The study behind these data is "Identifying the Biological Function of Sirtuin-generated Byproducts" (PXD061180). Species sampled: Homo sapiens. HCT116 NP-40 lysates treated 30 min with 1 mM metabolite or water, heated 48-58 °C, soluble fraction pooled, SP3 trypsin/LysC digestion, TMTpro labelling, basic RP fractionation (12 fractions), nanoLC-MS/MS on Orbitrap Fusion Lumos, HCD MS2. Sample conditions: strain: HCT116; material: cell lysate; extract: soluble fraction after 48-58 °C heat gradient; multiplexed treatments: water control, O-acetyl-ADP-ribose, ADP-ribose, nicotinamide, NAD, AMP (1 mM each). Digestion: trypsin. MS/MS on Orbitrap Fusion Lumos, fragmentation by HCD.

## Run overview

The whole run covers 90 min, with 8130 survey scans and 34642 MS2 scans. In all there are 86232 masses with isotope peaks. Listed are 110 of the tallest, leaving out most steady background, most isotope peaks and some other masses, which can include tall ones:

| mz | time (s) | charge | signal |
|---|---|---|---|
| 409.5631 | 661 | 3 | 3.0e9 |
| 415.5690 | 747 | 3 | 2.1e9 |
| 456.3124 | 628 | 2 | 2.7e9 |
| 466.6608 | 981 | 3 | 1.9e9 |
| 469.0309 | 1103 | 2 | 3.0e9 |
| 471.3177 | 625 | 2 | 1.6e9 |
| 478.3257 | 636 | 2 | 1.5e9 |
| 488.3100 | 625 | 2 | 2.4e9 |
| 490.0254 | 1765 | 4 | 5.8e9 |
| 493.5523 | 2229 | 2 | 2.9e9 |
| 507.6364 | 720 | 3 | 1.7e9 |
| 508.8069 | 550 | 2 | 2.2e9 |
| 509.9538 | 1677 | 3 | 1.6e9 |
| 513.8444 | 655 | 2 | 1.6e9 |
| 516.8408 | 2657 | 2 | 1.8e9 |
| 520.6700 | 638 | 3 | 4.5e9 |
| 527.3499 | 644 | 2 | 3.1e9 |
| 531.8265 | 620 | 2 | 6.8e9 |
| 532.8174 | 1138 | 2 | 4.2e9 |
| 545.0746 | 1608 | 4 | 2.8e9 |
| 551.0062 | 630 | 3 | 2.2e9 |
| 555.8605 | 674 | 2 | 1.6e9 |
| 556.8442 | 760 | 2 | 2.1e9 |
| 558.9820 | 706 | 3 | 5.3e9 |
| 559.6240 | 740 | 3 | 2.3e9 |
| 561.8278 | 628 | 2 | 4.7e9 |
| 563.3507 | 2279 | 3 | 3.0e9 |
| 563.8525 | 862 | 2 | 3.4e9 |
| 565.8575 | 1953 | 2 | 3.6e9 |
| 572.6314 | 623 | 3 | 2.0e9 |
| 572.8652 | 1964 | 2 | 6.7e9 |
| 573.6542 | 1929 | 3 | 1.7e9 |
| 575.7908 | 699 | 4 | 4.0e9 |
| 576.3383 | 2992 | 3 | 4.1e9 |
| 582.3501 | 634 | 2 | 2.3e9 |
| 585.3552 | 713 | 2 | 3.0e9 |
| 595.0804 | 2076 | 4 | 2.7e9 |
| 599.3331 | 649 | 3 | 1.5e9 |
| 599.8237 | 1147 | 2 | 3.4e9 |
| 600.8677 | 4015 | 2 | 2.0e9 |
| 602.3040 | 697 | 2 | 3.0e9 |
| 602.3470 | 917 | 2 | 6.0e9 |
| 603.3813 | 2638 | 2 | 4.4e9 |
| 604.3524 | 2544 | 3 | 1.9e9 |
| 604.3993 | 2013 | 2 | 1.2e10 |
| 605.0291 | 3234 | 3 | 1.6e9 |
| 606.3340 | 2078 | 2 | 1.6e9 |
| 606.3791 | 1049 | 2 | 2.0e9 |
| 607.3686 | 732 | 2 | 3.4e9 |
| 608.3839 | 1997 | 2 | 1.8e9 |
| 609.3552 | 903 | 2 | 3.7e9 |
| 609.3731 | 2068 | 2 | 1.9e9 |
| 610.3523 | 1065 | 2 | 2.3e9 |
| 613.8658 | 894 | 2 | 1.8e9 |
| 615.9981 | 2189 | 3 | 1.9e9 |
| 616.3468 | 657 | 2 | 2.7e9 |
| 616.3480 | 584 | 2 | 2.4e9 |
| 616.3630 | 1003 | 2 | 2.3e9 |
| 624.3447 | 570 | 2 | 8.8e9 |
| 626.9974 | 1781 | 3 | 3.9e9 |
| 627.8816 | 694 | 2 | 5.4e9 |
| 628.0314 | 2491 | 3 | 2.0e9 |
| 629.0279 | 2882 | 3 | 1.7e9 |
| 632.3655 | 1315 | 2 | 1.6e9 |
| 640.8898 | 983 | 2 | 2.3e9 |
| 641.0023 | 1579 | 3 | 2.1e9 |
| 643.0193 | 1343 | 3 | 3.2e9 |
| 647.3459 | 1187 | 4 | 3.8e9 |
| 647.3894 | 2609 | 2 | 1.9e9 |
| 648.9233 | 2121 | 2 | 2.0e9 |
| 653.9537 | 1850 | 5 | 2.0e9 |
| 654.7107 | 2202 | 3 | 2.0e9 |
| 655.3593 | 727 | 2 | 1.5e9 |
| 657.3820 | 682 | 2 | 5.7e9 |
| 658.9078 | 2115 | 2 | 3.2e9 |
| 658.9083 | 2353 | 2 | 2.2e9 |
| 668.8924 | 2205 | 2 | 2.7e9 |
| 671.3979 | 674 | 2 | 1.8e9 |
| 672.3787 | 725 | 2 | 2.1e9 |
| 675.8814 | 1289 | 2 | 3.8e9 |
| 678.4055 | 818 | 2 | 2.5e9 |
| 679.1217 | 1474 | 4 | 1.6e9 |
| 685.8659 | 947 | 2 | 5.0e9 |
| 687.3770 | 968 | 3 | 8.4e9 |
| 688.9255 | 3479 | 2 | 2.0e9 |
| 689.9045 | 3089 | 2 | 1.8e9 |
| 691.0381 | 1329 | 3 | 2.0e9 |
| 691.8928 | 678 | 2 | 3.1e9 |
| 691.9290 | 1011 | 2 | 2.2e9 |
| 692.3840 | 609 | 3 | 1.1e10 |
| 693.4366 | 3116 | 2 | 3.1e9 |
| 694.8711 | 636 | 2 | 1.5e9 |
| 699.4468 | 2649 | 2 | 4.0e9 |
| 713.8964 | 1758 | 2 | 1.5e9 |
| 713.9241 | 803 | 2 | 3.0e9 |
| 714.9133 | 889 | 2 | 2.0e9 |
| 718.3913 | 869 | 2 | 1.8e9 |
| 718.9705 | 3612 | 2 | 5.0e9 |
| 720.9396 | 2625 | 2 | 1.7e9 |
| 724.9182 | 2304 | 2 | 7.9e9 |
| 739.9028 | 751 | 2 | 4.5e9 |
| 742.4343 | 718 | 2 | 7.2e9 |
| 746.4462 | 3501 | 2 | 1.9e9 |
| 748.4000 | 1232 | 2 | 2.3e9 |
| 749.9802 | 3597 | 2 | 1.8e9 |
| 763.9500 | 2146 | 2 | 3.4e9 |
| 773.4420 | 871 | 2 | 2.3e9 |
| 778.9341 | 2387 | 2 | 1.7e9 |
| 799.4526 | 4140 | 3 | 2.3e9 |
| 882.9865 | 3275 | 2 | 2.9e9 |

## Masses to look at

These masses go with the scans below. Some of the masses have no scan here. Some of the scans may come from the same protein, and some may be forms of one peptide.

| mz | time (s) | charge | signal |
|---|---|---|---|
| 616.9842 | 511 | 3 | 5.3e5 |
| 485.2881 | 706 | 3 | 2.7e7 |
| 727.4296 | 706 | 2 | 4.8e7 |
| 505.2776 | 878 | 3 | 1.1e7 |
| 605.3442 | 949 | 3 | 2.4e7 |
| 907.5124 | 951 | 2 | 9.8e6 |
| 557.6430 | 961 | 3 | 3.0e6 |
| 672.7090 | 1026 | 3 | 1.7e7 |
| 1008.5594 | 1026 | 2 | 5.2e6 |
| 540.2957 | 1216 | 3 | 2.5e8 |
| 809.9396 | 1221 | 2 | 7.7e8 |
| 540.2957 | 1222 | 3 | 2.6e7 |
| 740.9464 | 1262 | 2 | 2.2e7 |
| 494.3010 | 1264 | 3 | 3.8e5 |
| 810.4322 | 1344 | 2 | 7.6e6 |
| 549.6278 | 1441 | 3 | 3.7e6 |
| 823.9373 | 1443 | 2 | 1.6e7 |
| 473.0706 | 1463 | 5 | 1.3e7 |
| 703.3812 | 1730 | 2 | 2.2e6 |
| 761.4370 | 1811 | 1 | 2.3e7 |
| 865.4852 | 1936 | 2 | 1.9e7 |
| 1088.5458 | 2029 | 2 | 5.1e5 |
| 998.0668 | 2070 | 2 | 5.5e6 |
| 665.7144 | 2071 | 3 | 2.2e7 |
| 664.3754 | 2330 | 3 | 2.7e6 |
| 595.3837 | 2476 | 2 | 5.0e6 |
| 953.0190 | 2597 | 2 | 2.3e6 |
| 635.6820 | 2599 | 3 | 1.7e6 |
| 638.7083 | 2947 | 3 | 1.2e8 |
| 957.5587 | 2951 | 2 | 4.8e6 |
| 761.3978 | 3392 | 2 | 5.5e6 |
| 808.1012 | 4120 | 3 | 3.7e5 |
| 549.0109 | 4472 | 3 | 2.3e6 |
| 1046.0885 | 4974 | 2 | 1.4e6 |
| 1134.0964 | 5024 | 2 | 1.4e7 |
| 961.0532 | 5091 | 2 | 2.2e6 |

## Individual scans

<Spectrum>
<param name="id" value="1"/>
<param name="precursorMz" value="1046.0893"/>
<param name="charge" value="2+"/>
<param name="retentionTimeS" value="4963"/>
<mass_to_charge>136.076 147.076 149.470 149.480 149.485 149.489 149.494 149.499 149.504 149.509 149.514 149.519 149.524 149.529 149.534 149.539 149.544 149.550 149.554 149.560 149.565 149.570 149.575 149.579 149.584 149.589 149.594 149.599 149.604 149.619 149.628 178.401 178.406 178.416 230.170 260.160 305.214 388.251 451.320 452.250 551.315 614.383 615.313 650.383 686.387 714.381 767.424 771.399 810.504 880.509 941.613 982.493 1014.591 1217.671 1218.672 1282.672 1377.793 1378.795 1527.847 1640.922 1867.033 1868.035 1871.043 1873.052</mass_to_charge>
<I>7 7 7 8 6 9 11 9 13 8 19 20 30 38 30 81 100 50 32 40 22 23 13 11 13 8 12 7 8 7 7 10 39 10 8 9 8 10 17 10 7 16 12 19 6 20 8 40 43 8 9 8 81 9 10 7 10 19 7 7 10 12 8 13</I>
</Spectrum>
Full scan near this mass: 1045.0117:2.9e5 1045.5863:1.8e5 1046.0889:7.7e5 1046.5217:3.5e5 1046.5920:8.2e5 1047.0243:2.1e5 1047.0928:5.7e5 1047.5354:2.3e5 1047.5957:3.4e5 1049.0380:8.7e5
Suggested sequence: (tmtpro)-M(ox)YVPEDLLPVYK(tmtpro)
Probability: 75%
Source protein: Pyridoxal kinase (PDXK, O00764), if the peptide is right
Peak annotations: y4 = 810.50; b3 = 714.38; b3-CH4SO = 650.38; y1 = 451.32; y2 = 614.38; b2 = 615.31; y9 = 1377.79; b1 = 452.25; b8-CH4SO M+1 = 1218.67; b8-CH4SO = 1217.67; intact tag = 305.21; b2-CH4SO = 551.32; imm. Y = 136.08; a3 = 686.39

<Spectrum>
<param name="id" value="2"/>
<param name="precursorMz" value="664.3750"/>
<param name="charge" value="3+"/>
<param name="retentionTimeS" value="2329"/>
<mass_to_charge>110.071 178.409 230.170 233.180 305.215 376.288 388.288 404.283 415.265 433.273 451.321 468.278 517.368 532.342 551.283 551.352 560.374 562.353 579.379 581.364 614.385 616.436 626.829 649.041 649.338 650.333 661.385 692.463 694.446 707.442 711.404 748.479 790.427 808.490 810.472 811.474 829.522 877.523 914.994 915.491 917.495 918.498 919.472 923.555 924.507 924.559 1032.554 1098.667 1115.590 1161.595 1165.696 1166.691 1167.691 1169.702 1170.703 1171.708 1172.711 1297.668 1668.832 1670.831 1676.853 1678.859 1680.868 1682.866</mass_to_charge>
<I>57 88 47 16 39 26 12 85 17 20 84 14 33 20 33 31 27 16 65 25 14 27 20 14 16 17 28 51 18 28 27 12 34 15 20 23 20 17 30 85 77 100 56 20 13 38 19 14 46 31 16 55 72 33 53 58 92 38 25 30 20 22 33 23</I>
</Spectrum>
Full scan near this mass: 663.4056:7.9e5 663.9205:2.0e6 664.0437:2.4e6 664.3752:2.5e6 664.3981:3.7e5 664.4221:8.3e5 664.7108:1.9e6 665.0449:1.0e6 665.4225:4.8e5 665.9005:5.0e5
Suggested sequence: (tmtpro)-YLLSSAYVDSHK(tmtpro)
Probability: 55%
Source protein: Small ribosomal subunit protein mS27 (MRPS27, Q92552), if the peptide is right
Peak annotations: y1 = 451.32; imm. H = 110.07; intact tag = 305.22; y9 = 1297.67; b2 = 581.36; b3 = 694.45; y9++ = 649.34; b1 = 468.28

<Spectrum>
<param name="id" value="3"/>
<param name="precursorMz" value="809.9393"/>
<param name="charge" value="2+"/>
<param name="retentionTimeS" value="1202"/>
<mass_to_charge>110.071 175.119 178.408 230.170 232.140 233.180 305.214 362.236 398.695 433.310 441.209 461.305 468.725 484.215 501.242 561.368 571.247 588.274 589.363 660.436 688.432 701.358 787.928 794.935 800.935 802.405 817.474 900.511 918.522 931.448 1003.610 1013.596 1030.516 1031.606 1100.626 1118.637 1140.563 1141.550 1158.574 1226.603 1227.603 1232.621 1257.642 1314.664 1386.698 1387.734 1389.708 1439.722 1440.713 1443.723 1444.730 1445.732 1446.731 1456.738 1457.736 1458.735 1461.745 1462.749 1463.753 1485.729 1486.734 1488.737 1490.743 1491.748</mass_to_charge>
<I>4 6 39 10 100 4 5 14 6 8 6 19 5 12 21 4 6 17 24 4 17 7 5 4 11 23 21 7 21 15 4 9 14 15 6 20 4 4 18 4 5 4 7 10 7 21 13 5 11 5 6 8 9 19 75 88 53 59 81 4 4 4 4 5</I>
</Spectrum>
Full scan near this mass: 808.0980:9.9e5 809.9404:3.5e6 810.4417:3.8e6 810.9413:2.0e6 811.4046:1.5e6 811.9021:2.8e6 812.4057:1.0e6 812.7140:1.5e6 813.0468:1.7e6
Suggested sequence: (tmtpro)-GVQVETISPGDGR
Probability: 99%
Source protein: Peptidyl-prolyl cis-trans isomerase FKBP1A (FKBP1A, P62942)
Peak annotations: y2 = 232.14; b3 = 589.36; y8 = 802.41; b5 = 817.47; b6 = 918.52; y5 = 501.24; b11 = 1387.73; b8 = 1118.64; b2 = 461.31; y11 = 1158.57; y6 = 588.27; b4 = 688.43; b7 = 1031.61; y9 = 931.45; y10 = 1030.52; b1 = 362.24; y5-NH3 = 484.22; precursor-H2O++ = 800.94; b7-H2O = 1013.60; a2 = 433.31; b6-H2O = 900.51; y12 = 1257.64; y7 = 701.36; y1 = 175.12; b8-H2O = 1100.63; y6-NH3 = 571.25; intact tag = 305.21; y11-NH3 = 1141.55; a3 = 561.37; y11-H2O = 1140.56; a7 = 1003.61; a4 = 660.44

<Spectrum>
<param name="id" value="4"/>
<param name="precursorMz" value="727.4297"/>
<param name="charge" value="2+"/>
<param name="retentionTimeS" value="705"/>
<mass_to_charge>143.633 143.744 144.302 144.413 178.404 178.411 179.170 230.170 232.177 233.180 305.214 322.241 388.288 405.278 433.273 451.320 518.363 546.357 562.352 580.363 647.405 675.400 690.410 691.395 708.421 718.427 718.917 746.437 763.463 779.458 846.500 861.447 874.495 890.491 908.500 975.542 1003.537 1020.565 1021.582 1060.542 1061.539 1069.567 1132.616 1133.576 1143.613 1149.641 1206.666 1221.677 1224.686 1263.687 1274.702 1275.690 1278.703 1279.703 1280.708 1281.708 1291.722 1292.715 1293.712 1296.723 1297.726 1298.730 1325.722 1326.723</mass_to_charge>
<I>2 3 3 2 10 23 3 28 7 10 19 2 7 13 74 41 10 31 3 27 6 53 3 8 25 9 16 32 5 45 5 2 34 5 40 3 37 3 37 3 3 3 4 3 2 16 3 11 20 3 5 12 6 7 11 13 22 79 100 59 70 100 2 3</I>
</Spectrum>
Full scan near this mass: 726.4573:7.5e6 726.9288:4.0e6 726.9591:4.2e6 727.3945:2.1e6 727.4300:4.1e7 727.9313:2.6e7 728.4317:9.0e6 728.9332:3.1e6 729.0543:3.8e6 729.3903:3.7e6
Suggested sequence: (tmtpro)-QIEAQEK(tmtpro)
Probability: 99%
Source protein: Spectrin beta chain, non-erythrocytic 1 (SPTBN1, Q01082)
Peak annotations: b1 = 433.27; b3 = 675.40; y4 = 779.46; y1 = 451.32; y5 = 908.50; y6 = 1021.58; b6 = 1003.54; b5 = 874.50; b4 = 746.44; b2 = 546.36; y2 = 580.36; y3 = 708.42; intact tag = 305.21; precursor-NH3++ = 718.92; a1 = 405.28; a2 = 518.36; precursor-H2O++ = 718.43; y3-NH3 = 691.40; a3 = 647.41; y5-H2O = 890.49; a5 = 846.50; y3-H2O = 690.41; a6 = 975.54; y2-H2O = 562.35

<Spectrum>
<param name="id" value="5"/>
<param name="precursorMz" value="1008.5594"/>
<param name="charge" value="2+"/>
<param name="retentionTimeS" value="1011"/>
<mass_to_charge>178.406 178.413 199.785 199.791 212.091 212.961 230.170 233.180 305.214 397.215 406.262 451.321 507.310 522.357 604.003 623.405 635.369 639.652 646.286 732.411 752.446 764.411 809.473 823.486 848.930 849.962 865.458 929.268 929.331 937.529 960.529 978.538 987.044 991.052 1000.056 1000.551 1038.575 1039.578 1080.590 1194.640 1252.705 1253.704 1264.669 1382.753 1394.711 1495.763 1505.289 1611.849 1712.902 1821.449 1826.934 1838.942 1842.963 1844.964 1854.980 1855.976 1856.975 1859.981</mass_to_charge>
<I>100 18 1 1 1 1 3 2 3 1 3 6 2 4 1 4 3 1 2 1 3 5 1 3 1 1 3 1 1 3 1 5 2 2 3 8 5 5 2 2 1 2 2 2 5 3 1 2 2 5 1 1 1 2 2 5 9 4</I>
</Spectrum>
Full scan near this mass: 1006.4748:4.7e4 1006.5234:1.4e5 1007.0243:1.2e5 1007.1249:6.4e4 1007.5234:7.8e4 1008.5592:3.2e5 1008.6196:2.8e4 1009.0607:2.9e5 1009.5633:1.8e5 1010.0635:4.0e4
Suggested sequence: (tmtpro)-TTQETITNAETAK(tmtpro)
Probability: 99%
Source protein: Glucose-6-phosphate isomerase (GPI, P06744)
Peak annotations: y1 = 451.32; y7 M+1 = 1039.58; b4 = 764.41; y7 = 1038.58; b6 = 978.54; y2 = 522.36; y3 = 623.41; y5 = 823.49; intact tag = 305.21; b5 = 865.46; b3 = 635.37; y6 = 937.53; b1 = 406.26; y4 = 752.45; b9 = 1264.67; y9 M+1 = 1253.70; b2 = 507.31; y9 = 1252.71; b6-H2O = 960.53

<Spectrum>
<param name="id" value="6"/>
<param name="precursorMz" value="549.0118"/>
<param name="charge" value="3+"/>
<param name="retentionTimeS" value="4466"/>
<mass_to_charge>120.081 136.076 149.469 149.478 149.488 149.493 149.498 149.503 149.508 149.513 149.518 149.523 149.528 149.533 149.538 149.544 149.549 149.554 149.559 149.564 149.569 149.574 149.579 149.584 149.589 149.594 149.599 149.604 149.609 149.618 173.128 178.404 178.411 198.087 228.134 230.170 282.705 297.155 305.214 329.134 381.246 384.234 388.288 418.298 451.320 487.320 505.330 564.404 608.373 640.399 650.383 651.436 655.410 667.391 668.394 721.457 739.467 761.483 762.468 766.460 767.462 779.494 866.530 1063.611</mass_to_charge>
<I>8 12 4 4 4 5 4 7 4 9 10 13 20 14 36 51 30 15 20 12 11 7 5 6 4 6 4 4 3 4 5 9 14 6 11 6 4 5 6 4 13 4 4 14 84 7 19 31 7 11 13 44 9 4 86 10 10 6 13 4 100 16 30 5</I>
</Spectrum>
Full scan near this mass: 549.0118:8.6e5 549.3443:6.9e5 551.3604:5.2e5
Suggested sequence: (tmtpro)-ISYVVQSLK(tmtpro)
Probability: 99%
Source protein: Ubiquitin carboxyl-terminal hydrolase 1 (USP1, O94782)
Peak annotations: b4 = 767.46; b3 = 668.39; y1 = 451.32; y3 = 651.44; y2 = 564.40; b5 = 866.53; b2 = 505.33; y4 = 779.49; b1 = 418.30; y4-H2O++ = 381.25; b3-H2O = 650.38; y4-NH3 = 762.47; imm. Y = 136.08; a3 = 640.40; int. VQ = 228.13; a4 = 739.47; b2-H2O = 487.32; intact tag = 305.21; y4-H2O = 761.48; b7-H2O = 1063.61; y2++ = 282.71

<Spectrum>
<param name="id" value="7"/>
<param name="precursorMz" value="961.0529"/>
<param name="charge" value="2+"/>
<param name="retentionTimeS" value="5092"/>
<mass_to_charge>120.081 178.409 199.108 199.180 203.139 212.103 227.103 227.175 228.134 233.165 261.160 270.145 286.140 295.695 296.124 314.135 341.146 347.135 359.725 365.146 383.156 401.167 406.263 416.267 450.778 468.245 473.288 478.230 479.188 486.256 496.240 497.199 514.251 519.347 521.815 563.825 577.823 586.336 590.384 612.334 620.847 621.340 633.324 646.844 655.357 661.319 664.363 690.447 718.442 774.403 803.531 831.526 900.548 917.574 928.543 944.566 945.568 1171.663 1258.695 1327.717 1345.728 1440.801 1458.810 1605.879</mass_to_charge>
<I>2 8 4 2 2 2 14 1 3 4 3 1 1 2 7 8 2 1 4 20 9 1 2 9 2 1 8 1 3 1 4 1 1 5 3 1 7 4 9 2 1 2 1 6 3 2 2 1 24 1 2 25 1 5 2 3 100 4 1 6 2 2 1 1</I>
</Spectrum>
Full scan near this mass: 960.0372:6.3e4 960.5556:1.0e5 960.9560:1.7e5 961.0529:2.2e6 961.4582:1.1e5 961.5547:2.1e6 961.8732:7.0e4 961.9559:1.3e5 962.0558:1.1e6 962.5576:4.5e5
Suggested sequence: (tmtpro)-TLAQLNPESSLFIIA
Probability: 99%
Source protein: Glucose-6-phosphate isomerase (GPI, P06744)
Peak annotations: b6 = 945.57; b5 = 831.53; b4 = 718.44; int. PE = 227.10; b3 = 590.38; int. PES = 314.14; int. PES-H2O = 296.12; b10-H2O = 1327.72; b2 = 519.35; a6 = 917.57; int. LF-CO = 233.17; int. PE-CO = 199.11; b8 = 1171.66; int. LF = 261.16; int. LN = 228.13; int. PESSLF = 661.32; b1 = 406.26; int. NPE = 341.15; imm. F = 120.08; b6-NH3 = 928.54; y2 = 203.14; b10 = 1345.73; int. NP = 212.10; int. II-CO = 199.18; a5 = 803.53; b11-H2O = 1440.80; b9 = 1258.70; int. PESSL = 514.25; a4 = 690.45; b11 = 1458.81; int. PESS = 401.17; int. II = 227.18; b12 = 1605.88

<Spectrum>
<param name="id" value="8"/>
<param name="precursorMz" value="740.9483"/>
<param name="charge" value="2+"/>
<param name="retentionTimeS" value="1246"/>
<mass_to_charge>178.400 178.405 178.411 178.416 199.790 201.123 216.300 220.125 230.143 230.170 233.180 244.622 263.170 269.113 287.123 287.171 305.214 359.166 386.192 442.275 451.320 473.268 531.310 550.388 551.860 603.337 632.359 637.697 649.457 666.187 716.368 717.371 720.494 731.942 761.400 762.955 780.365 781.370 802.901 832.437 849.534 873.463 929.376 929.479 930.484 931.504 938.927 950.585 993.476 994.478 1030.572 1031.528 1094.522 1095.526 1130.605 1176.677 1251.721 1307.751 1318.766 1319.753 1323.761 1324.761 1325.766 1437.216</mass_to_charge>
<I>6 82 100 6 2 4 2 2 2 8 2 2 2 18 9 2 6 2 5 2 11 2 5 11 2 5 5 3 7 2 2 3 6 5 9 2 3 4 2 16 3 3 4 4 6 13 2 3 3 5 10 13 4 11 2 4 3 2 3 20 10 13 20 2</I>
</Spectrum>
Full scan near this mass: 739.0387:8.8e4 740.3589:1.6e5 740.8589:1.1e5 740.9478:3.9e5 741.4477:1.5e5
Suggested sequence: (tmtpro)-PETEAVVK(tmtpro)
Probability: 99%
Source protein: Spectrin beta chain, non-erythrocytic 1 (SPTBN1, Q01082)
Peak annotations: b5 = 832.44; b6 = 931.50; y1 = 451.32; y2 = 550.39; b7 = 1030.57; b4 = 761.40; y3 = 649.46; y4 = 720.49; intact tag = 305.21; b2 = 531.31; precursor-H2O++ = 731.94; b3 = 632.36; y5 = 849.53; y6 = 950.59

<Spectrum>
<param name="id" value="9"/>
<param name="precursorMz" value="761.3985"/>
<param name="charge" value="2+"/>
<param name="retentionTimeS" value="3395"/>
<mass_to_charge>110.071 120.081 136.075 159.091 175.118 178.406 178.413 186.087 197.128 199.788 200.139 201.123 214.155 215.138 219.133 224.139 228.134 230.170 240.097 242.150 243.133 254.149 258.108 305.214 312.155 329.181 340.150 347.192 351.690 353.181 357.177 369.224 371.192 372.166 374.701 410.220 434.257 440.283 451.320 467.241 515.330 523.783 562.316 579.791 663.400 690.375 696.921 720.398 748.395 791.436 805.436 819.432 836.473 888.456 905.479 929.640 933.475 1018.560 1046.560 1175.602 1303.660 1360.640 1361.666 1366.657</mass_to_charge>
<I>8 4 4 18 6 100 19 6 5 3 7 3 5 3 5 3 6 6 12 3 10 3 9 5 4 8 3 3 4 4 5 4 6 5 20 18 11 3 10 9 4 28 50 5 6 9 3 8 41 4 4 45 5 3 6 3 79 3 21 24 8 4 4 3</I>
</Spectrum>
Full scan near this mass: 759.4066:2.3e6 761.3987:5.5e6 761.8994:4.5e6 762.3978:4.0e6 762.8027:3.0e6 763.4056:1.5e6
Suggested sequence: (tmtpro)-EQWANLEQLS
Probability: 99%
Source protein: Spectrin beta chain, non-erythrocytic 1 (SPTBN1, Q01082)
Peak annotations: b5 = 933.48; b2 = 562.32; b4 = 819.43; b3 = 748.40; b7 = 1175.60; b6 = 1046.56; imm. W = 159.09; int. EQ-H2O = 240.10; b1 = 434.26; int. LE = 243.13; int. EQ = 258.11; a3 = 720.40; y3-H2O = 329.18; b8 = 1303.66; int. NL-CO = 200.14; a5 = 905.48; int. NL = 228.13; int. LEQ = 371.19; int. AN = 186.09; int. NLE = 357.18; int. QL-CO = 214.16; intact tag = 305.21; int. WAN = 372.17; y2 = 219.13; a4 = 791.44; int. LEQ-H2O = 353.18; y2-H2O = 201.12; int. QL = 242.15; a6 = 1018.56; y3 = 347.19; int. LE-CO = 215.14

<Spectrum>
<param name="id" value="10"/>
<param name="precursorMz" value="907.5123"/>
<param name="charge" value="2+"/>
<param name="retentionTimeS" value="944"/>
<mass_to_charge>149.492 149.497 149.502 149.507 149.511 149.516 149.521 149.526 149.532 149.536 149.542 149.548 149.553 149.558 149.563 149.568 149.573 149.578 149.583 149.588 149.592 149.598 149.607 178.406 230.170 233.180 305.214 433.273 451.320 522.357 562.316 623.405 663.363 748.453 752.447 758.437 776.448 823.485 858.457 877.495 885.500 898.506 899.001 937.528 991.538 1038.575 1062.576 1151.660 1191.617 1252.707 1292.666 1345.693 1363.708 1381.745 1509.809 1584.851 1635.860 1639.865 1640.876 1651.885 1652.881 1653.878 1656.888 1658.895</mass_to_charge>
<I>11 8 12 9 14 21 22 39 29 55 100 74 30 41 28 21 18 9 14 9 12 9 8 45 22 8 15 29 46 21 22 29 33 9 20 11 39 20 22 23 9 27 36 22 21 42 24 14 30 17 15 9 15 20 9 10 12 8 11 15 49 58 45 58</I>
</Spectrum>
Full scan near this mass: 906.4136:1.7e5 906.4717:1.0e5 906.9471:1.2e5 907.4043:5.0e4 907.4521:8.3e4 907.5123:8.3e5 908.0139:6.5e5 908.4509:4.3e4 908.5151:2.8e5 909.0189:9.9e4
Relative to scan 5, this peptide measures about 202.09 Da lighter. The peaks in common include scan 5's y1, y2, y3, y4, y5, y6, y7 and y9. Shifted by that mass: that scan's b3 to 433.27 (b1 here), b4 to 562.32 (b2 here), b5 to 663.36 (b3 here), b6 to 776.45 (b4 here), b9 to 1062.58 (b7 here).
Suggested sequence: (tmtpro)-QETITNAETAK(tmtpro)
Probability: 99%
Source protein: Glucose-6-phosphate isomerase (GPI, P06744)
Peak annotations: y1 = 451.32; y7 = 1038.58; b4 = 776.45; precursor-NH3++ = 899.00; b3 = 663.36; b8 = 1191.62; y3 = 623.41; b1 = 433.27; precursor-H2O++ = 898.51; b7 = 1062.58; b5 = 877.50; y6 = 937.53; b2 = 562.32; y2 = 522.36; b6 = 991.54; y4 = 752.45; y5 = 823.49; y10 = 1381.75; y9 = 1252.71; b10 = 1363.71; b9 = 1292.67; intact tag = 305.21; y8 = 1151.66; b4-H2O = 758.44; a4 = 748.45; b10-H2O = 1345.69

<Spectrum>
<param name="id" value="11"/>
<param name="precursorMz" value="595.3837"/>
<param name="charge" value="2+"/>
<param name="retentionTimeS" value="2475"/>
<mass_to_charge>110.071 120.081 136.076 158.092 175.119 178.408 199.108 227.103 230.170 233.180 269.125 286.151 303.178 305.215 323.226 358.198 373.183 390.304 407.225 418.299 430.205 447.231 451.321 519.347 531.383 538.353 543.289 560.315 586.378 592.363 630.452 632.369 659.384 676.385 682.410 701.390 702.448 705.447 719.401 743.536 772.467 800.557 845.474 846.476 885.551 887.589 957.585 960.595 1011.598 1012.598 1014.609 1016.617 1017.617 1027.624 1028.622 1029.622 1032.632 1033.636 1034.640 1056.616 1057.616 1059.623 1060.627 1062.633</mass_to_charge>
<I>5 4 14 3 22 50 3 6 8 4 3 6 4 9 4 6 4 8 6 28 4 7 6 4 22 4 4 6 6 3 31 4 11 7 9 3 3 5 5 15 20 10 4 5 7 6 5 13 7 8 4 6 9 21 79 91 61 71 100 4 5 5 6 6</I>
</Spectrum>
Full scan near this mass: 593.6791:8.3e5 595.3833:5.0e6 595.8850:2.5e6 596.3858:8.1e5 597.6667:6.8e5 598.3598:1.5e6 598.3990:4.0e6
Suggested sequence: (tmtpro)-LIVLGSQR
Probability: 99%
Source protein: Pyridoxal kinase (PDXK, O00764)
Peak annotations: b3 = 630.45; b1 = 418.30; y1 = 175.12; b2 = 531.38; y7 = 772.47; b4 = 743.54; y6 = 659.38; b5 = 800.56; intact tag = 305.22; a1 = 390.30; y4 = 447.23; b6 = 887.59; precursor-H2O++ = 586.38; y2-NH3 = 286.15; y5 = 560.32; y4-NH3 = 430.21; y5-NH3 = 543.29; y2 = 303.18; y3-NH3 = 373.18; y1-NH3 = 158.09

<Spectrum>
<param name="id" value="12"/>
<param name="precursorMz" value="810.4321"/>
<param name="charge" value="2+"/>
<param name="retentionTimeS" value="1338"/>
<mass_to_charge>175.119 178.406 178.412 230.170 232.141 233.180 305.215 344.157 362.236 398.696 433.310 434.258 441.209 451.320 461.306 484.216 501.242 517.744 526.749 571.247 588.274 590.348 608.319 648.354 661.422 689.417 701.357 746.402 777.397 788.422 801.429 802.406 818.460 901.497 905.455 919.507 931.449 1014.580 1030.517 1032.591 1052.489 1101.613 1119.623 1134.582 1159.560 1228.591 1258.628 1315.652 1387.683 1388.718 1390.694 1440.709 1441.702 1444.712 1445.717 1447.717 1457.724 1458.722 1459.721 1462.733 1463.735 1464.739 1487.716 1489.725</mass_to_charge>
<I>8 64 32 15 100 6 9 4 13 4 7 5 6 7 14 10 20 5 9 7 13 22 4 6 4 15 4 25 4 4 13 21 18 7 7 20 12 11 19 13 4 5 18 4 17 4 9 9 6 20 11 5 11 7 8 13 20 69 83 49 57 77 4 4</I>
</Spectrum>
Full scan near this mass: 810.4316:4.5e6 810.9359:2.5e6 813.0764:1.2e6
Compared with scan 3, the neutral mass is about 0.99 Da heavier. The peaks in common include scan 3's y1, y2, y5, y6, y7, y8, y9 and y10. Moved by the same mass: that scan's b3 to 590.35, b4 to 689.42, b5 to 818.46, b6 to 919.51, b7 to 1032.59.
Suggested sequence: (tmtpro)-GVQ(deam)VETISPGDGR
Probability: 99%
Source protein: Peptidyl-prolyl cis-trans isomerase FKBP1A (FKBP1A, P62942)
Peak annotations: y2 = 232.14; b3 = 590.35; y8 = 802.41; b6 = 919.51; b11 = 1388.72; y5 = 501.24; y10 = 1030.52; b8 = 1119.62; b5 = 818.46; y11 = 1159.56; b4 = 689.42; b2 = 461.31; y6 = 588.27; b7 = 1032.59; precursor-H2O++ = 801.43; b1 = 362.24; y9 = 931.45; b7-H2O = 1014.58; y5-NH3 = 484.22; intact tag = 305.22; y12 = 1258.63; y1 = 175.12; a2 = 433.31; y6-NH3 = 571.25; b6-H2O = 901.50; b8-H2O = 1101.61; y7 = 701.36; a4 = 661.42

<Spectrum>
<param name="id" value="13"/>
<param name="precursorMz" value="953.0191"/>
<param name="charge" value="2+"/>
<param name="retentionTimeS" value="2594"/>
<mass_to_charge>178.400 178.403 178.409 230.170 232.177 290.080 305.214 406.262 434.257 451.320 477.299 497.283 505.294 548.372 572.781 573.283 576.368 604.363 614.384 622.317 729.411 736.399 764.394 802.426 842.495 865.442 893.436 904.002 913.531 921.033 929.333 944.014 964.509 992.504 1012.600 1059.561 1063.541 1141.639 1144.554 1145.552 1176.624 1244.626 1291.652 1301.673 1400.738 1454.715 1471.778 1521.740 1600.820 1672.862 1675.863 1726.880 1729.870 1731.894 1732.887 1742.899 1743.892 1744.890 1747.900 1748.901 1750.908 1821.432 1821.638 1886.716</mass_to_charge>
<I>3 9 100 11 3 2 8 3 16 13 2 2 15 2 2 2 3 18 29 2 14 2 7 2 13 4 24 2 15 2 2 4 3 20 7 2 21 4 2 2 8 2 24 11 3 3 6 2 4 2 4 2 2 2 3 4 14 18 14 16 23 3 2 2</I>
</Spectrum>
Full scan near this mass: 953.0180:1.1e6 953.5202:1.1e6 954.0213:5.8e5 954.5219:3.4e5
Suggested sequence: (tmtpro)-EAVC(cam)EVALDYK(tmtpro)
Probability: 99%
Source protein: Spectrin beta chain, non-erythrocytic 1 (SPTBN1, Q01082)
Peak annotations: y2 = 614.38; b9 = 1291.65; b5 = 893.44; b7 = 1063.54; b6 = 992.50; b3 = 604.36; b1 = 434.26; b2 = 505.29; y5 = 913.53; y3 = 729.41; y4 = 842.50; y1 = 451.32; y8 = 1301.67; b8 = 1176.62; intact tag = 305.21; b4 = 764.39; y6 = 1012.60; y10 = 1471.78; y7 = 1141.64; precursor-H2O++ = 944.01; a5 = 865.44; y9 = 1400.74; a3 = 576.37; b10 = 1454.72; a1 = 406.26; a6 = 964.51; y10++ = 736.40; a2 = 477.30; int. C(cam)E = 290.08

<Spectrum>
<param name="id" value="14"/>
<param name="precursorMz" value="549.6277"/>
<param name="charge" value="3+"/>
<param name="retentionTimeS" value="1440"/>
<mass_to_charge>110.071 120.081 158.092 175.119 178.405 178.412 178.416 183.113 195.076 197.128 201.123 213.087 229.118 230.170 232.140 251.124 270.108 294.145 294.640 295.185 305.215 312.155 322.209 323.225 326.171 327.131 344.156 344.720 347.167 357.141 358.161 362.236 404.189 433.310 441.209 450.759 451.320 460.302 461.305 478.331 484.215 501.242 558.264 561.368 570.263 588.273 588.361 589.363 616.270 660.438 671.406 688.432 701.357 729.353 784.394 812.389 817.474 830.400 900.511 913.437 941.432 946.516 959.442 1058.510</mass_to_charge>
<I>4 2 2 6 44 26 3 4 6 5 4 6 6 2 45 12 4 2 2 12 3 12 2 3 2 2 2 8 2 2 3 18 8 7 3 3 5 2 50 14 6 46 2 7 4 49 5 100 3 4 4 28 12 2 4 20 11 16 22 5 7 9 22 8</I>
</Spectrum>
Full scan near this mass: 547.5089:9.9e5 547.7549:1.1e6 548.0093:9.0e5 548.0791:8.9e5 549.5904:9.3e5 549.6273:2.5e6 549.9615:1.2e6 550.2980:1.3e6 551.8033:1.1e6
Compared with scan 3, the neutral mass is about 28.00 Da heavier. Recurring here: scan 3's b3, b4, b5, y1, y2, y5, y6 and y7. Shifted by that mass: that scan's b6 to 946.52, y8 to 830.40, y9 to 959.44, y10 to 1058.51.
Suggested sequence: (tmtpro)-GVQVET(fo)ISPGDGR
Probability: 90%
Source protein: Peptidyl-prolyl cis-trans isomerase FKBP1A (FKBP1A, P62942)
Peak annotations: b3 = 589.36; b2 = 461.31; y6 = 588.27; y5 = 501.24; y2 = 232.14; b4 = 688.43; y9 = 959.44; y8-H2O = 812.39; b1 = 362.24; y8 = 830.40; y5++ = 251.12; y7 = 701.36; b5 = 817.47; b6 = 946.52; y10 = 1058.51; y4 = 404.19; a2 = 433.31; a3 = 561.37; y9-H2O = 941.43; int. VE = 229.12; y5-NH3 = 484.22; y1 = 175.12; int. IS-H2O = 183.11; int. IS = 201.12; int. PGD = 270.11; b4-NH3 = 671.41; a4 = 660.44; y6-H2O = 570.26; intact tag = 305.22; int. VET(fo) = 358.16; y6++ = 294.64; y1-NH3 = 158.09; int. PGDG = 327.13; y3 = 347.17; int. SPGD = 357.14

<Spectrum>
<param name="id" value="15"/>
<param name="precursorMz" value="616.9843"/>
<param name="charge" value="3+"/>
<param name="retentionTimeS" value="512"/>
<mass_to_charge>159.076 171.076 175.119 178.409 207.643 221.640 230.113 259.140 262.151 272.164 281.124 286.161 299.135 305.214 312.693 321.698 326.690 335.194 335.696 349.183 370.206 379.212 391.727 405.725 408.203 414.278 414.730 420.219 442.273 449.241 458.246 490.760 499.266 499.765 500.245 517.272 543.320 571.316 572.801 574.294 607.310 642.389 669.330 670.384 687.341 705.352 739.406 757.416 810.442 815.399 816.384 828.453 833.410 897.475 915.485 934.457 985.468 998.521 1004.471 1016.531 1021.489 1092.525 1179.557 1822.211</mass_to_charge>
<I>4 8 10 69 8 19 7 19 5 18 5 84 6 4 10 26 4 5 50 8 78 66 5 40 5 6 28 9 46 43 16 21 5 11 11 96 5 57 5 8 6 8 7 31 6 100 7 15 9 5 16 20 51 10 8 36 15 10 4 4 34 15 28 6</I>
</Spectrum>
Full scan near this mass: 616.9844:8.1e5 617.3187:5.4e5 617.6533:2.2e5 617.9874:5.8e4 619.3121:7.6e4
Suggested sequence: (tmtpro)-HEVSASTQSTPASSR
Probability: 99%
Source protein: Spectrin beta chain, non-erythrocytic 1 (SPTBN1, Q01082)
Peak annotations: y7 = 705.35; y5 = 517.27; b2++ = 286.16; b4-H2O++ = 370.21; b4++ = 379.21; b2 = 571.32; y8 = 833.41; b3++ = 335.70; b1 = 442.27; b6-H2O++ = 449.24; b5-H2O++ = 405.73; y9 = 934.46; y10 = 1021.49; b3 = 670.38; y12 = 1179.56; b5++ = 414.73; b5 = 828.45; b1++ = 221.64; y5++ = 259.14; y8-NH3 = 816.38; b6++ = 458.25; b4 = 757.42; y11 = 1092.53; y5-NH3 = 500.25; b7-H2O++ = 499.77; y1 = 175.12; b7-H2O = 998.52; b6-H2O = 897.48; y4 = 420.22; b5-H2O = 810.44; y3 = 349.18; b6 = 915.49; a3 = 642.39; b4-H2O = 739.41; int. TQ = 230.11; y7-H2O = 687.34; a1 = 414.28; b9-H2O++ = 607.31; y2 = 262.15; y8-H2O++ = 408.20; y8-H2O = 815.40; b8++ = 572.80; y5-H2O = 499.27; a2 = 543.32; b7 = 1016.53; intact tag = 305.21; int. SA = 159.08; b3-H2O++ = 326.69; y10-NH3 = 1004.47

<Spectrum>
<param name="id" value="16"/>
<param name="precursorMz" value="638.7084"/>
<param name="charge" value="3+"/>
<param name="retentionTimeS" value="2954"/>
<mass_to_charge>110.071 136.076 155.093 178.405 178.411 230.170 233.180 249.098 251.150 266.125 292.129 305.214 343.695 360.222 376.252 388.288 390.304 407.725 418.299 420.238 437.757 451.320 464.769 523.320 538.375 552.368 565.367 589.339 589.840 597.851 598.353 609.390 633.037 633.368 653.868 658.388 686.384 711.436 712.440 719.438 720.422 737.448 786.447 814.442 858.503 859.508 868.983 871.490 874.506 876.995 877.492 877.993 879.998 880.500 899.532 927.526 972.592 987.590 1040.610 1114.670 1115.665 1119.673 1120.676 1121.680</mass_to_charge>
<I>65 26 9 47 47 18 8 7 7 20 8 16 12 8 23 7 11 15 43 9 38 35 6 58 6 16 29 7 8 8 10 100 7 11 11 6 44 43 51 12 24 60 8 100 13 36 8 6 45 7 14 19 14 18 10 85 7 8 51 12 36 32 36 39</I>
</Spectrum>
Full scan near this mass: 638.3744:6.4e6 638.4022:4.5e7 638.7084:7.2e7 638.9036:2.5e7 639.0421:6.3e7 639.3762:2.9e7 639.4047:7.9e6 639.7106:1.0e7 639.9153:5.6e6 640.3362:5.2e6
Suggested sequence: (tmtpro)-AFYQLIHQGTK(tmtpro)
Probability: 99%
Source protein: Glucose-6-phosphate isomerase (GPI, P06744)
Peak annotations: b4 = 814.44; y3 = 609.39; b5 = 927.53; imm. H = 110.07; y4 = 737.45; b2 = 523.32; b6 = 1040.61; y5 = 874.51; b3 = 686.38; y5++ = 437.76; y1 = 451.32; imm. Y = 136.08; y4-NH3 = 720.42; b1 = 376.25; int. HQ = 266.13; y2 = 552.37; intact tag = 305.21; y4-H2O = 719.44; precursor-NH3+++ M+1 = 633.37; a5 = 899.53; b7++ M+1 = 589.84; a4 = 786.45; int. YQ = 292.13; y6 = 987.59; y4-H2O++ = 360.22; b7++ = 589.34; precursor-NH3+++ = 633.04; int. IH = 251.15; a3 = 658.39

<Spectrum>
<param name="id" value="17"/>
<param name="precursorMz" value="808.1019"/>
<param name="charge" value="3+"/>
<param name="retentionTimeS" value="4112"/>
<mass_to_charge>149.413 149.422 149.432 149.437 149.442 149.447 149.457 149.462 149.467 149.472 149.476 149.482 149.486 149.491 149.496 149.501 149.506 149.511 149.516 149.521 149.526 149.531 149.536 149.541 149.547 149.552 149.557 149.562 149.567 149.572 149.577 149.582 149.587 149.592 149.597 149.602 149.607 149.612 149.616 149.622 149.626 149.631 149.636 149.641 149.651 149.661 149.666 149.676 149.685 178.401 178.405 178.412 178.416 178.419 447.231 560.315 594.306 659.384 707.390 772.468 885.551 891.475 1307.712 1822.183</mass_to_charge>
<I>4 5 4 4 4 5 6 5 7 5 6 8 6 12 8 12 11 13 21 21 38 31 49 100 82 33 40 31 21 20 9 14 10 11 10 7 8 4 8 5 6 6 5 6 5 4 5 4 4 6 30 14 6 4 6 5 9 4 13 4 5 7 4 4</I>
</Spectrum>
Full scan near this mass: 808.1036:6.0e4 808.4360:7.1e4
Compared with scan 11, this peptide measures about 1232.53 Da heavier. Recurring here: that scan's y4, y5, y6 and y7.
Suggested sequence: (tmtpro)-SSDLPSPQGSNYLIVLGSQR
Probability: 90%
Source protein: Pyridoxal kinase (PDXK, O00764)
Peak annotations: b4 = 707.39; b3 = 594.31; b6 = 891.48; y4 = 447.23; y5 = 560.32; y8 = 885.55; y6 = 659.38; y7 = 772.47

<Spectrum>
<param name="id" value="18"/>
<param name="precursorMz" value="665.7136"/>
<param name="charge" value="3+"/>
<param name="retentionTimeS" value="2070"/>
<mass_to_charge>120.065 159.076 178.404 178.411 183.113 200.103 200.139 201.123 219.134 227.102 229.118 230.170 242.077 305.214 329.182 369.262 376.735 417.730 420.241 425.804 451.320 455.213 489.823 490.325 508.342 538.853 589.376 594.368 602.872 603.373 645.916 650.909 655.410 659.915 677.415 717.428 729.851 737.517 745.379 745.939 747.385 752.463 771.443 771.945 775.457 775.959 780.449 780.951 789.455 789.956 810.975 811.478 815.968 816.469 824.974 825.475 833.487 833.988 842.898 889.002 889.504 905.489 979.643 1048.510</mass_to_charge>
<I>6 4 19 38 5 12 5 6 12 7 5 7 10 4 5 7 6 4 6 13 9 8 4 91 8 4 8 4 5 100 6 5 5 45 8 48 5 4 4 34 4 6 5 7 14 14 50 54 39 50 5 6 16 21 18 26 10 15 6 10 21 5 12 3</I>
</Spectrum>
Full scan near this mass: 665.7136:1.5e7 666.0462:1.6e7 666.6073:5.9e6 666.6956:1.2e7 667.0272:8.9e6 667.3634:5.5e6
Suggested sequence: (tmtpro)-K(tmtpro)IEPELDGSAQVT
Probability: 99%
Source protein: Glucose-6-phosphate isomerase (GPI, P06744)
Peak annotations: b5++ = 603.37; b3++ = 490.33; b9-H2O++ M+1 = 780.95; b9++ M+1 = 789.96; b9-H2O++ = 780.45; b7++ = 717.43; b6++ = 659.92; b9++ = 789.46; b8++ = 745.94; b10++ M+1 = 825.48; b10-H2O++ M+1 = 816.47; b10++ = 824.97; b10-H2O++ = 815.97; b2++ = 425.80; b3 = 979.64; y2 = 219.13; int. AQ = 200.10; b11++ = 889.00; int. PELD = 455.21; b1++ = 369.26; int. EP = 227.10; y2-H2O = 201.12; y1 = 120.07; y3-H2O = 329.18; b6-H2O++ = 650.91; int. LD = 229.12; intact tag = 305.21; b5-H2O++ = 594.37; b1 = 737.52; int. SA = 159.08; b4++ = 538.85

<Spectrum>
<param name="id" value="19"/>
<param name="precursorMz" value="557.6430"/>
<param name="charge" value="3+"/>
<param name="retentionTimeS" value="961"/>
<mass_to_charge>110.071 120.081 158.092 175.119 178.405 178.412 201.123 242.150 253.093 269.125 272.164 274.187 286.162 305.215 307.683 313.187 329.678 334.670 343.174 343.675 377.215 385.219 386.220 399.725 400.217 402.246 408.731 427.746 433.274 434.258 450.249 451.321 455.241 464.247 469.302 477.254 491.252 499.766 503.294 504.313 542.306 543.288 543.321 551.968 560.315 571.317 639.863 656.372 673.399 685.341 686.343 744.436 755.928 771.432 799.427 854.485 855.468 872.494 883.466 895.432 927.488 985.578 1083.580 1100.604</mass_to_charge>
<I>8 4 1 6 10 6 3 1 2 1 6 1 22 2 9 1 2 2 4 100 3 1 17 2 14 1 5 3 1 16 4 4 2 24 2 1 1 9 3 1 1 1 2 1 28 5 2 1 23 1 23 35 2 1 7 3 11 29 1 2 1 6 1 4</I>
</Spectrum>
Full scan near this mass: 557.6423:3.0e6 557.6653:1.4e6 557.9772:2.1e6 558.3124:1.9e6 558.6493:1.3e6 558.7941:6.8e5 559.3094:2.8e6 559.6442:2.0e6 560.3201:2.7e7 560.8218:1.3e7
Suggested sequence: (tmtpro)-EHDIQALGTQVR
Probability: 99%
Source protein: Spectrin beta chain, non-erythrocytic 1 (SPTBN1, Q01082)
Peak annotations: b3++ = 343.68; y7 = 744.44; y8 = 872.49; y5 = 560.32; b5++ = 464.25; y6 = 673.40; b3 = 686.34; b2++ = 286.16; b1 = 434.26; b4++ = 400.22; y8-NH3 = 855.47; b6++ = 499.77; imm. H = 110.07; b4 = 799.43; y1 = 175.12; y9 = 985.58; b2 = 571.32; y10 = 1100.60; y4 = 503.29; y8-H2O++ = 427.75; y8-H2O = 854.49; int. HD = 253.09; b5-H2O++ = 455.24; a2 = 543.32; b3-H2O++ = 334.67; intact tag = 305.22; y3-NH3 = 385.22; y5-NH3 = 543.29; precursor-NH3+++ = 551.97; b6-NH3++ = 491.25; int. IQA = 313.19; y3 = 402.25; y2 = 274.19; a4 = 771.43; int. IQ = 242.15; y5-H2O = 542.31; y6-NH3 = 656.37; y1-NH3 = 158.09; y10-NH3 = 1083.58; b5 = 927.49

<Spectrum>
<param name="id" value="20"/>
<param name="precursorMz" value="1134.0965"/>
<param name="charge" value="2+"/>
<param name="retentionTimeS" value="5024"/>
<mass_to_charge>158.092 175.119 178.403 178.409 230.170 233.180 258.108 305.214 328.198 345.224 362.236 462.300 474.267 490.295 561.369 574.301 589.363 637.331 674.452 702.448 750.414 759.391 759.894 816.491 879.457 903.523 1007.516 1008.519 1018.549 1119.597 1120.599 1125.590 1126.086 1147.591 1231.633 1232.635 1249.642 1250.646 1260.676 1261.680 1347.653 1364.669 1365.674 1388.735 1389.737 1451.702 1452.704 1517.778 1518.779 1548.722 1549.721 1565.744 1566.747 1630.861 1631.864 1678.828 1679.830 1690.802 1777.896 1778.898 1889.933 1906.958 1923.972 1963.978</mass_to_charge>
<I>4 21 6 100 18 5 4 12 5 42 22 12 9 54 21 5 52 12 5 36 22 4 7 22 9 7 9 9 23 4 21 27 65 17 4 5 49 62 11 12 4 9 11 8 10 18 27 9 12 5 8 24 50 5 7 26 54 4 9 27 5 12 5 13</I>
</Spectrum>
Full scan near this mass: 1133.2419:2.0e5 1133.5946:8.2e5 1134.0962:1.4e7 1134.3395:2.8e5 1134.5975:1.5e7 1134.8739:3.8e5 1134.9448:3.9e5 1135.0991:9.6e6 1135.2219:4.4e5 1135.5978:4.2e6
Suggested sequence: (tmtpro)-GQVLNSDELQELYEGLR
Probability: 99%
Source protein: Pyridoxal kinase (PDXK, O00764)
Peak annotations: precursor-NH3++ M+1 = 1126.09; y10 M+1 = 1250.65; b2 = 490.30; b3 = 589.36; y10 = 1249.64; y3 = 345.22; b4 = 702.45; precursor-NH3++ = 1125.59; y12 M+1 = 1452.70; y14 = 1678.83; y13 = 1565.74; b7 = 1018.55; y6 = 750.41; b1 = 362.24; b5 = 816.49; y1 = 175.12; a3 = 561.37; y9 = 1120.60; y12 = 1451.70; b8 = 1147.59; b9 M+1 = 1261.68; y5 = 637.33; b11 M+1 = 1518.78; intact tag = 305.21; a2 = 462.30; b9 = 1260.68; y11 M+1 = 1365.67; b10 M+1 = 1389.74; y15 = 1777.90; y7 = 879.46; y4 = 474.27; b11 = 1517.78; y8 M+1 = 1008.52; y11 = 1364.67; y8 = 1007.52; y13-NH3 M+1 = 1549.72; b10 = 1388.74; b12 M+1 = 1631.86; b6 = 903.52; b12 = 1630.86; y10-H2O M+1 = 1232.64; y3-NH3 = 328.20; y13-NH3 = 1548.72; a4 = 674.45; y10-H2O = 1231.63; y1-NH3 = 158.09; a8 = 1119.60; y11-NH3 = 1347.65; int. QE = 258.11

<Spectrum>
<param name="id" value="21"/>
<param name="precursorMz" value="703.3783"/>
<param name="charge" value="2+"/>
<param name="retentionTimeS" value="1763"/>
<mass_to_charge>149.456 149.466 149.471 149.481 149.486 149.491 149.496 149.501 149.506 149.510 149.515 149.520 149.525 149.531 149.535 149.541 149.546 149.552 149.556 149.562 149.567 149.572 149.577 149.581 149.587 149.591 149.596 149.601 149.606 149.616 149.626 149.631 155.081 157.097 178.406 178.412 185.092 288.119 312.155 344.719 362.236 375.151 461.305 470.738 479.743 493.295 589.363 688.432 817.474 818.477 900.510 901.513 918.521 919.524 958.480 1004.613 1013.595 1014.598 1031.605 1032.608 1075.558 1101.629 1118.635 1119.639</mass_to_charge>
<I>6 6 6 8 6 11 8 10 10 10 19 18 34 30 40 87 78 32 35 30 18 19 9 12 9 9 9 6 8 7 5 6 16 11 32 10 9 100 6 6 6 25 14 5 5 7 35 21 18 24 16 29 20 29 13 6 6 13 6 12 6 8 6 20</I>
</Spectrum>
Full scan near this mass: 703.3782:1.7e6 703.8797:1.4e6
Compared with scan 3, this peptide measures about 213.12 Da lighter. Shared peaks include scan 3's b1, b2, b3, b4, b5, b6, b7 and b8. Moved by the same mass: that scan's y5 to 288.12 (y3 here), y6 to 375.15 (y4 here).
Suggested sequence: (tmtpro)-GVQVETISPGD
Probability: 99%
Source protein: Peptidyl-prolyl cis-trans isomerase FKBP1A (FKBP1A, P62942)
Peak annotations: y3 = 288.12; b3 = 589.36; y4 = 375.15; b4 = 688.43; b6 = 918.52; b5 = 817.47; b6-H2O = 900.51; b2 = 461.31; b7-H2O = 1013.60; b1 = 362.24; b7 = 1031.61; b8 = 1118.64

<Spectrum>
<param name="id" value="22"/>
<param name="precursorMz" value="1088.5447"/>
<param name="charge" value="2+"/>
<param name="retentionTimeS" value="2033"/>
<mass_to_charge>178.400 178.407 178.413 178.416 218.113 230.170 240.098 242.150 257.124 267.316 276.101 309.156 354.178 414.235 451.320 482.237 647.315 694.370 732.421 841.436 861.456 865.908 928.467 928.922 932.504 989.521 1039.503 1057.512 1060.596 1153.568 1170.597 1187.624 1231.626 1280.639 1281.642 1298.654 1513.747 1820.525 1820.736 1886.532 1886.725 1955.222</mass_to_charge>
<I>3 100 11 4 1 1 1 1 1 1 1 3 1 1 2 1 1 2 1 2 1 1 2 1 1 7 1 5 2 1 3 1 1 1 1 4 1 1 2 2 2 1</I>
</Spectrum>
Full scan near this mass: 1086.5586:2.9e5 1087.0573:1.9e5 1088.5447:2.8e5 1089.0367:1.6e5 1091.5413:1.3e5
Suggested sequence: none found

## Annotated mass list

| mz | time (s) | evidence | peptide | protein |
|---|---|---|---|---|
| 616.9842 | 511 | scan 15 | (tmtpro)-HEVSASTQSTPASSR | SPTBN1 |
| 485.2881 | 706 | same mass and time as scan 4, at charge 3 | (tmtpro)-QIEAQEK(tmtpro) | SPTBN1 |
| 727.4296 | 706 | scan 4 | (tmtpro)-QIEAQEK(tmtpro) | SPTBN1 |
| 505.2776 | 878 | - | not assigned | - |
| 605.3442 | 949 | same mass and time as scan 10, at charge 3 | (tmtpro)-QETITNAETAK(tmtpro) | GPI |
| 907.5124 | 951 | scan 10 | (tmtpro)-QETITNAETAK(tmtpro) | GPI |
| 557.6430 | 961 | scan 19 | (tmtpro)-EHDIQALGTQVR | SPTBN1 |
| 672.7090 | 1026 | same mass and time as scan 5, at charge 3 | (tmtpro)-TTQETITNAETAK(tmtpro) | GPI |
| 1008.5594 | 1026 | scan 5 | (tmtpro)-TTQETITNAETAK(tmtpro) | GPI |
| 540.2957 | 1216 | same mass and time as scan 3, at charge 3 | (tmtpro)-GVQVETISPGDGR | FKBP1A |
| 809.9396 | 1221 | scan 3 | (tmtpro)-GVQVETISPGDGR | FKBP1A |
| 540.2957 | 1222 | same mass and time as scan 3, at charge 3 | (tmtpro)-GVQVETISPGDGR | FKBP1A |
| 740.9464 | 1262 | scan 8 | (tmtpro)-PETEAVVK(tmtpro) | SPTBN1 |
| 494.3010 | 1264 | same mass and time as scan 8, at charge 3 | (tmtpro)-PETEAVVK(tmtpro) | SPTBN1 |
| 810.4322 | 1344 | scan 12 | (tmtpro)-GVQ(deam)VETISPGDGR | FKBP1A |
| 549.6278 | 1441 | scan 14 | (tmtpro)-GVQVET(fo)ISPGDGR | FKBP1A |
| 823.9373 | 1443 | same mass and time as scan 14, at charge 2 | (tmtpro)-GVQVET(fo)ISPGDGR | FKBP1A |
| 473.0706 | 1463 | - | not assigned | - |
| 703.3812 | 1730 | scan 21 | (tmtpro)-GVQVETISPGD | FKBP1A |
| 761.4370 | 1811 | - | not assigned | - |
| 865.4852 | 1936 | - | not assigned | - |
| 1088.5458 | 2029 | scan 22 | not assigned | - |
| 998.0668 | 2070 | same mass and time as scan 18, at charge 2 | (tmtpro)-K(tmtpro)IEPELDGSAQVT | GPI |
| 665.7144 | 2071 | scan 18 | (tmtpro)-K(tmtpro)IEPELDGSAQVT | GPI |
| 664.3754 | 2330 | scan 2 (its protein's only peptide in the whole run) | (tmtpro)-YLLSSAYVDSHK(tmtpro) (uncertain) | MRPS27, if the peptide is right (rests on one peptide) |
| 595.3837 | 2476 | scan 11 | (tmtpro)-LIVLGSQR | PDXK |
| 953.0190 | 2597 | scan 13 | (tmtpro)-EAVC(cam)EVALDYK(tmtpro) | SPTBN1 |
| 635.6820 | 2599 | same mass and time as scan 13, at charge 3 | (tmtpro)-EAVC(cam)EVALDYK(tmtpro) | SPTBN1 |
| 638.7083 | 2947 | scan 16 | (tmtpro)-AFYQLIHQGTK(tmtpro) | GPI |
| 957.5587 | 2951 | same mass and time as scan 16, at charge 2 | (tmtpro)-AFYQLIHQGTK(tmtpro) | GPI |
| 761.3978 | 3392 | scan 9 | (tmtpro)-EQWANLEQLS | SPTBN1 |
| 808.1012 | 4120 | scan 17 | (tmtpro)-SSDLPSPQGSNYLIVLGSQR | PDXK |
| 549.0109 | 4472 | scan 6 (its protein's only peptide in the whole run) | (tmtpro)-ISYVVQSLK(tmtpro) | USP1 (rests on one peptide) |
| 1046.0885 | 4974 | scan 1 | (tmtpro)-M(ox)YVPEDLLPVYK(tmtpro) (uncertain) | PDXK, if the peptide is right |
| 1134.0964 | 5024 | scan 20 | (tmtpro)-GQVLNSDELQELYEGLR | PDXK |
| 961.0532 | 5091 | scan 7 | (tmtpro)-TLAQLNPESSLFIIA | GPI |

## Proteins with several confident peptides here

- Scans 3, 12, 14 and 21: 2 peptides of Peptidyl-prolyl cis-trans isomerase FKBP1A (FKBP1A, P62942). These scans cover residues 2-14 of its 108 residues.
- Scans 4, 8, 9, 13, 15 and 19: 6 peptides of Spectrin beta chain, non-erythrocytic 1 (SPTBN1, Q01082). These scans cover residues 724-733, 1345-1352, 1850-1861, 1933-1939, 2259-2269 and 2311-2325 of its 2364 residues.
- Scans 5, 7, 10, 16 and 18: 5 peptides of Glucose-6-phosphate isomerase (GPI, P06744). These scans cover residues 195-209, 214-226, 390-400 and 524-536 of its 558 residues.
- Scans 11, 17 and 20: 3 peptides of Pyridoxal kinase (PDXK, O00764). These scans cover residues 54-70 and 187-206 of its 312 residues. Scan 1 may belong here too.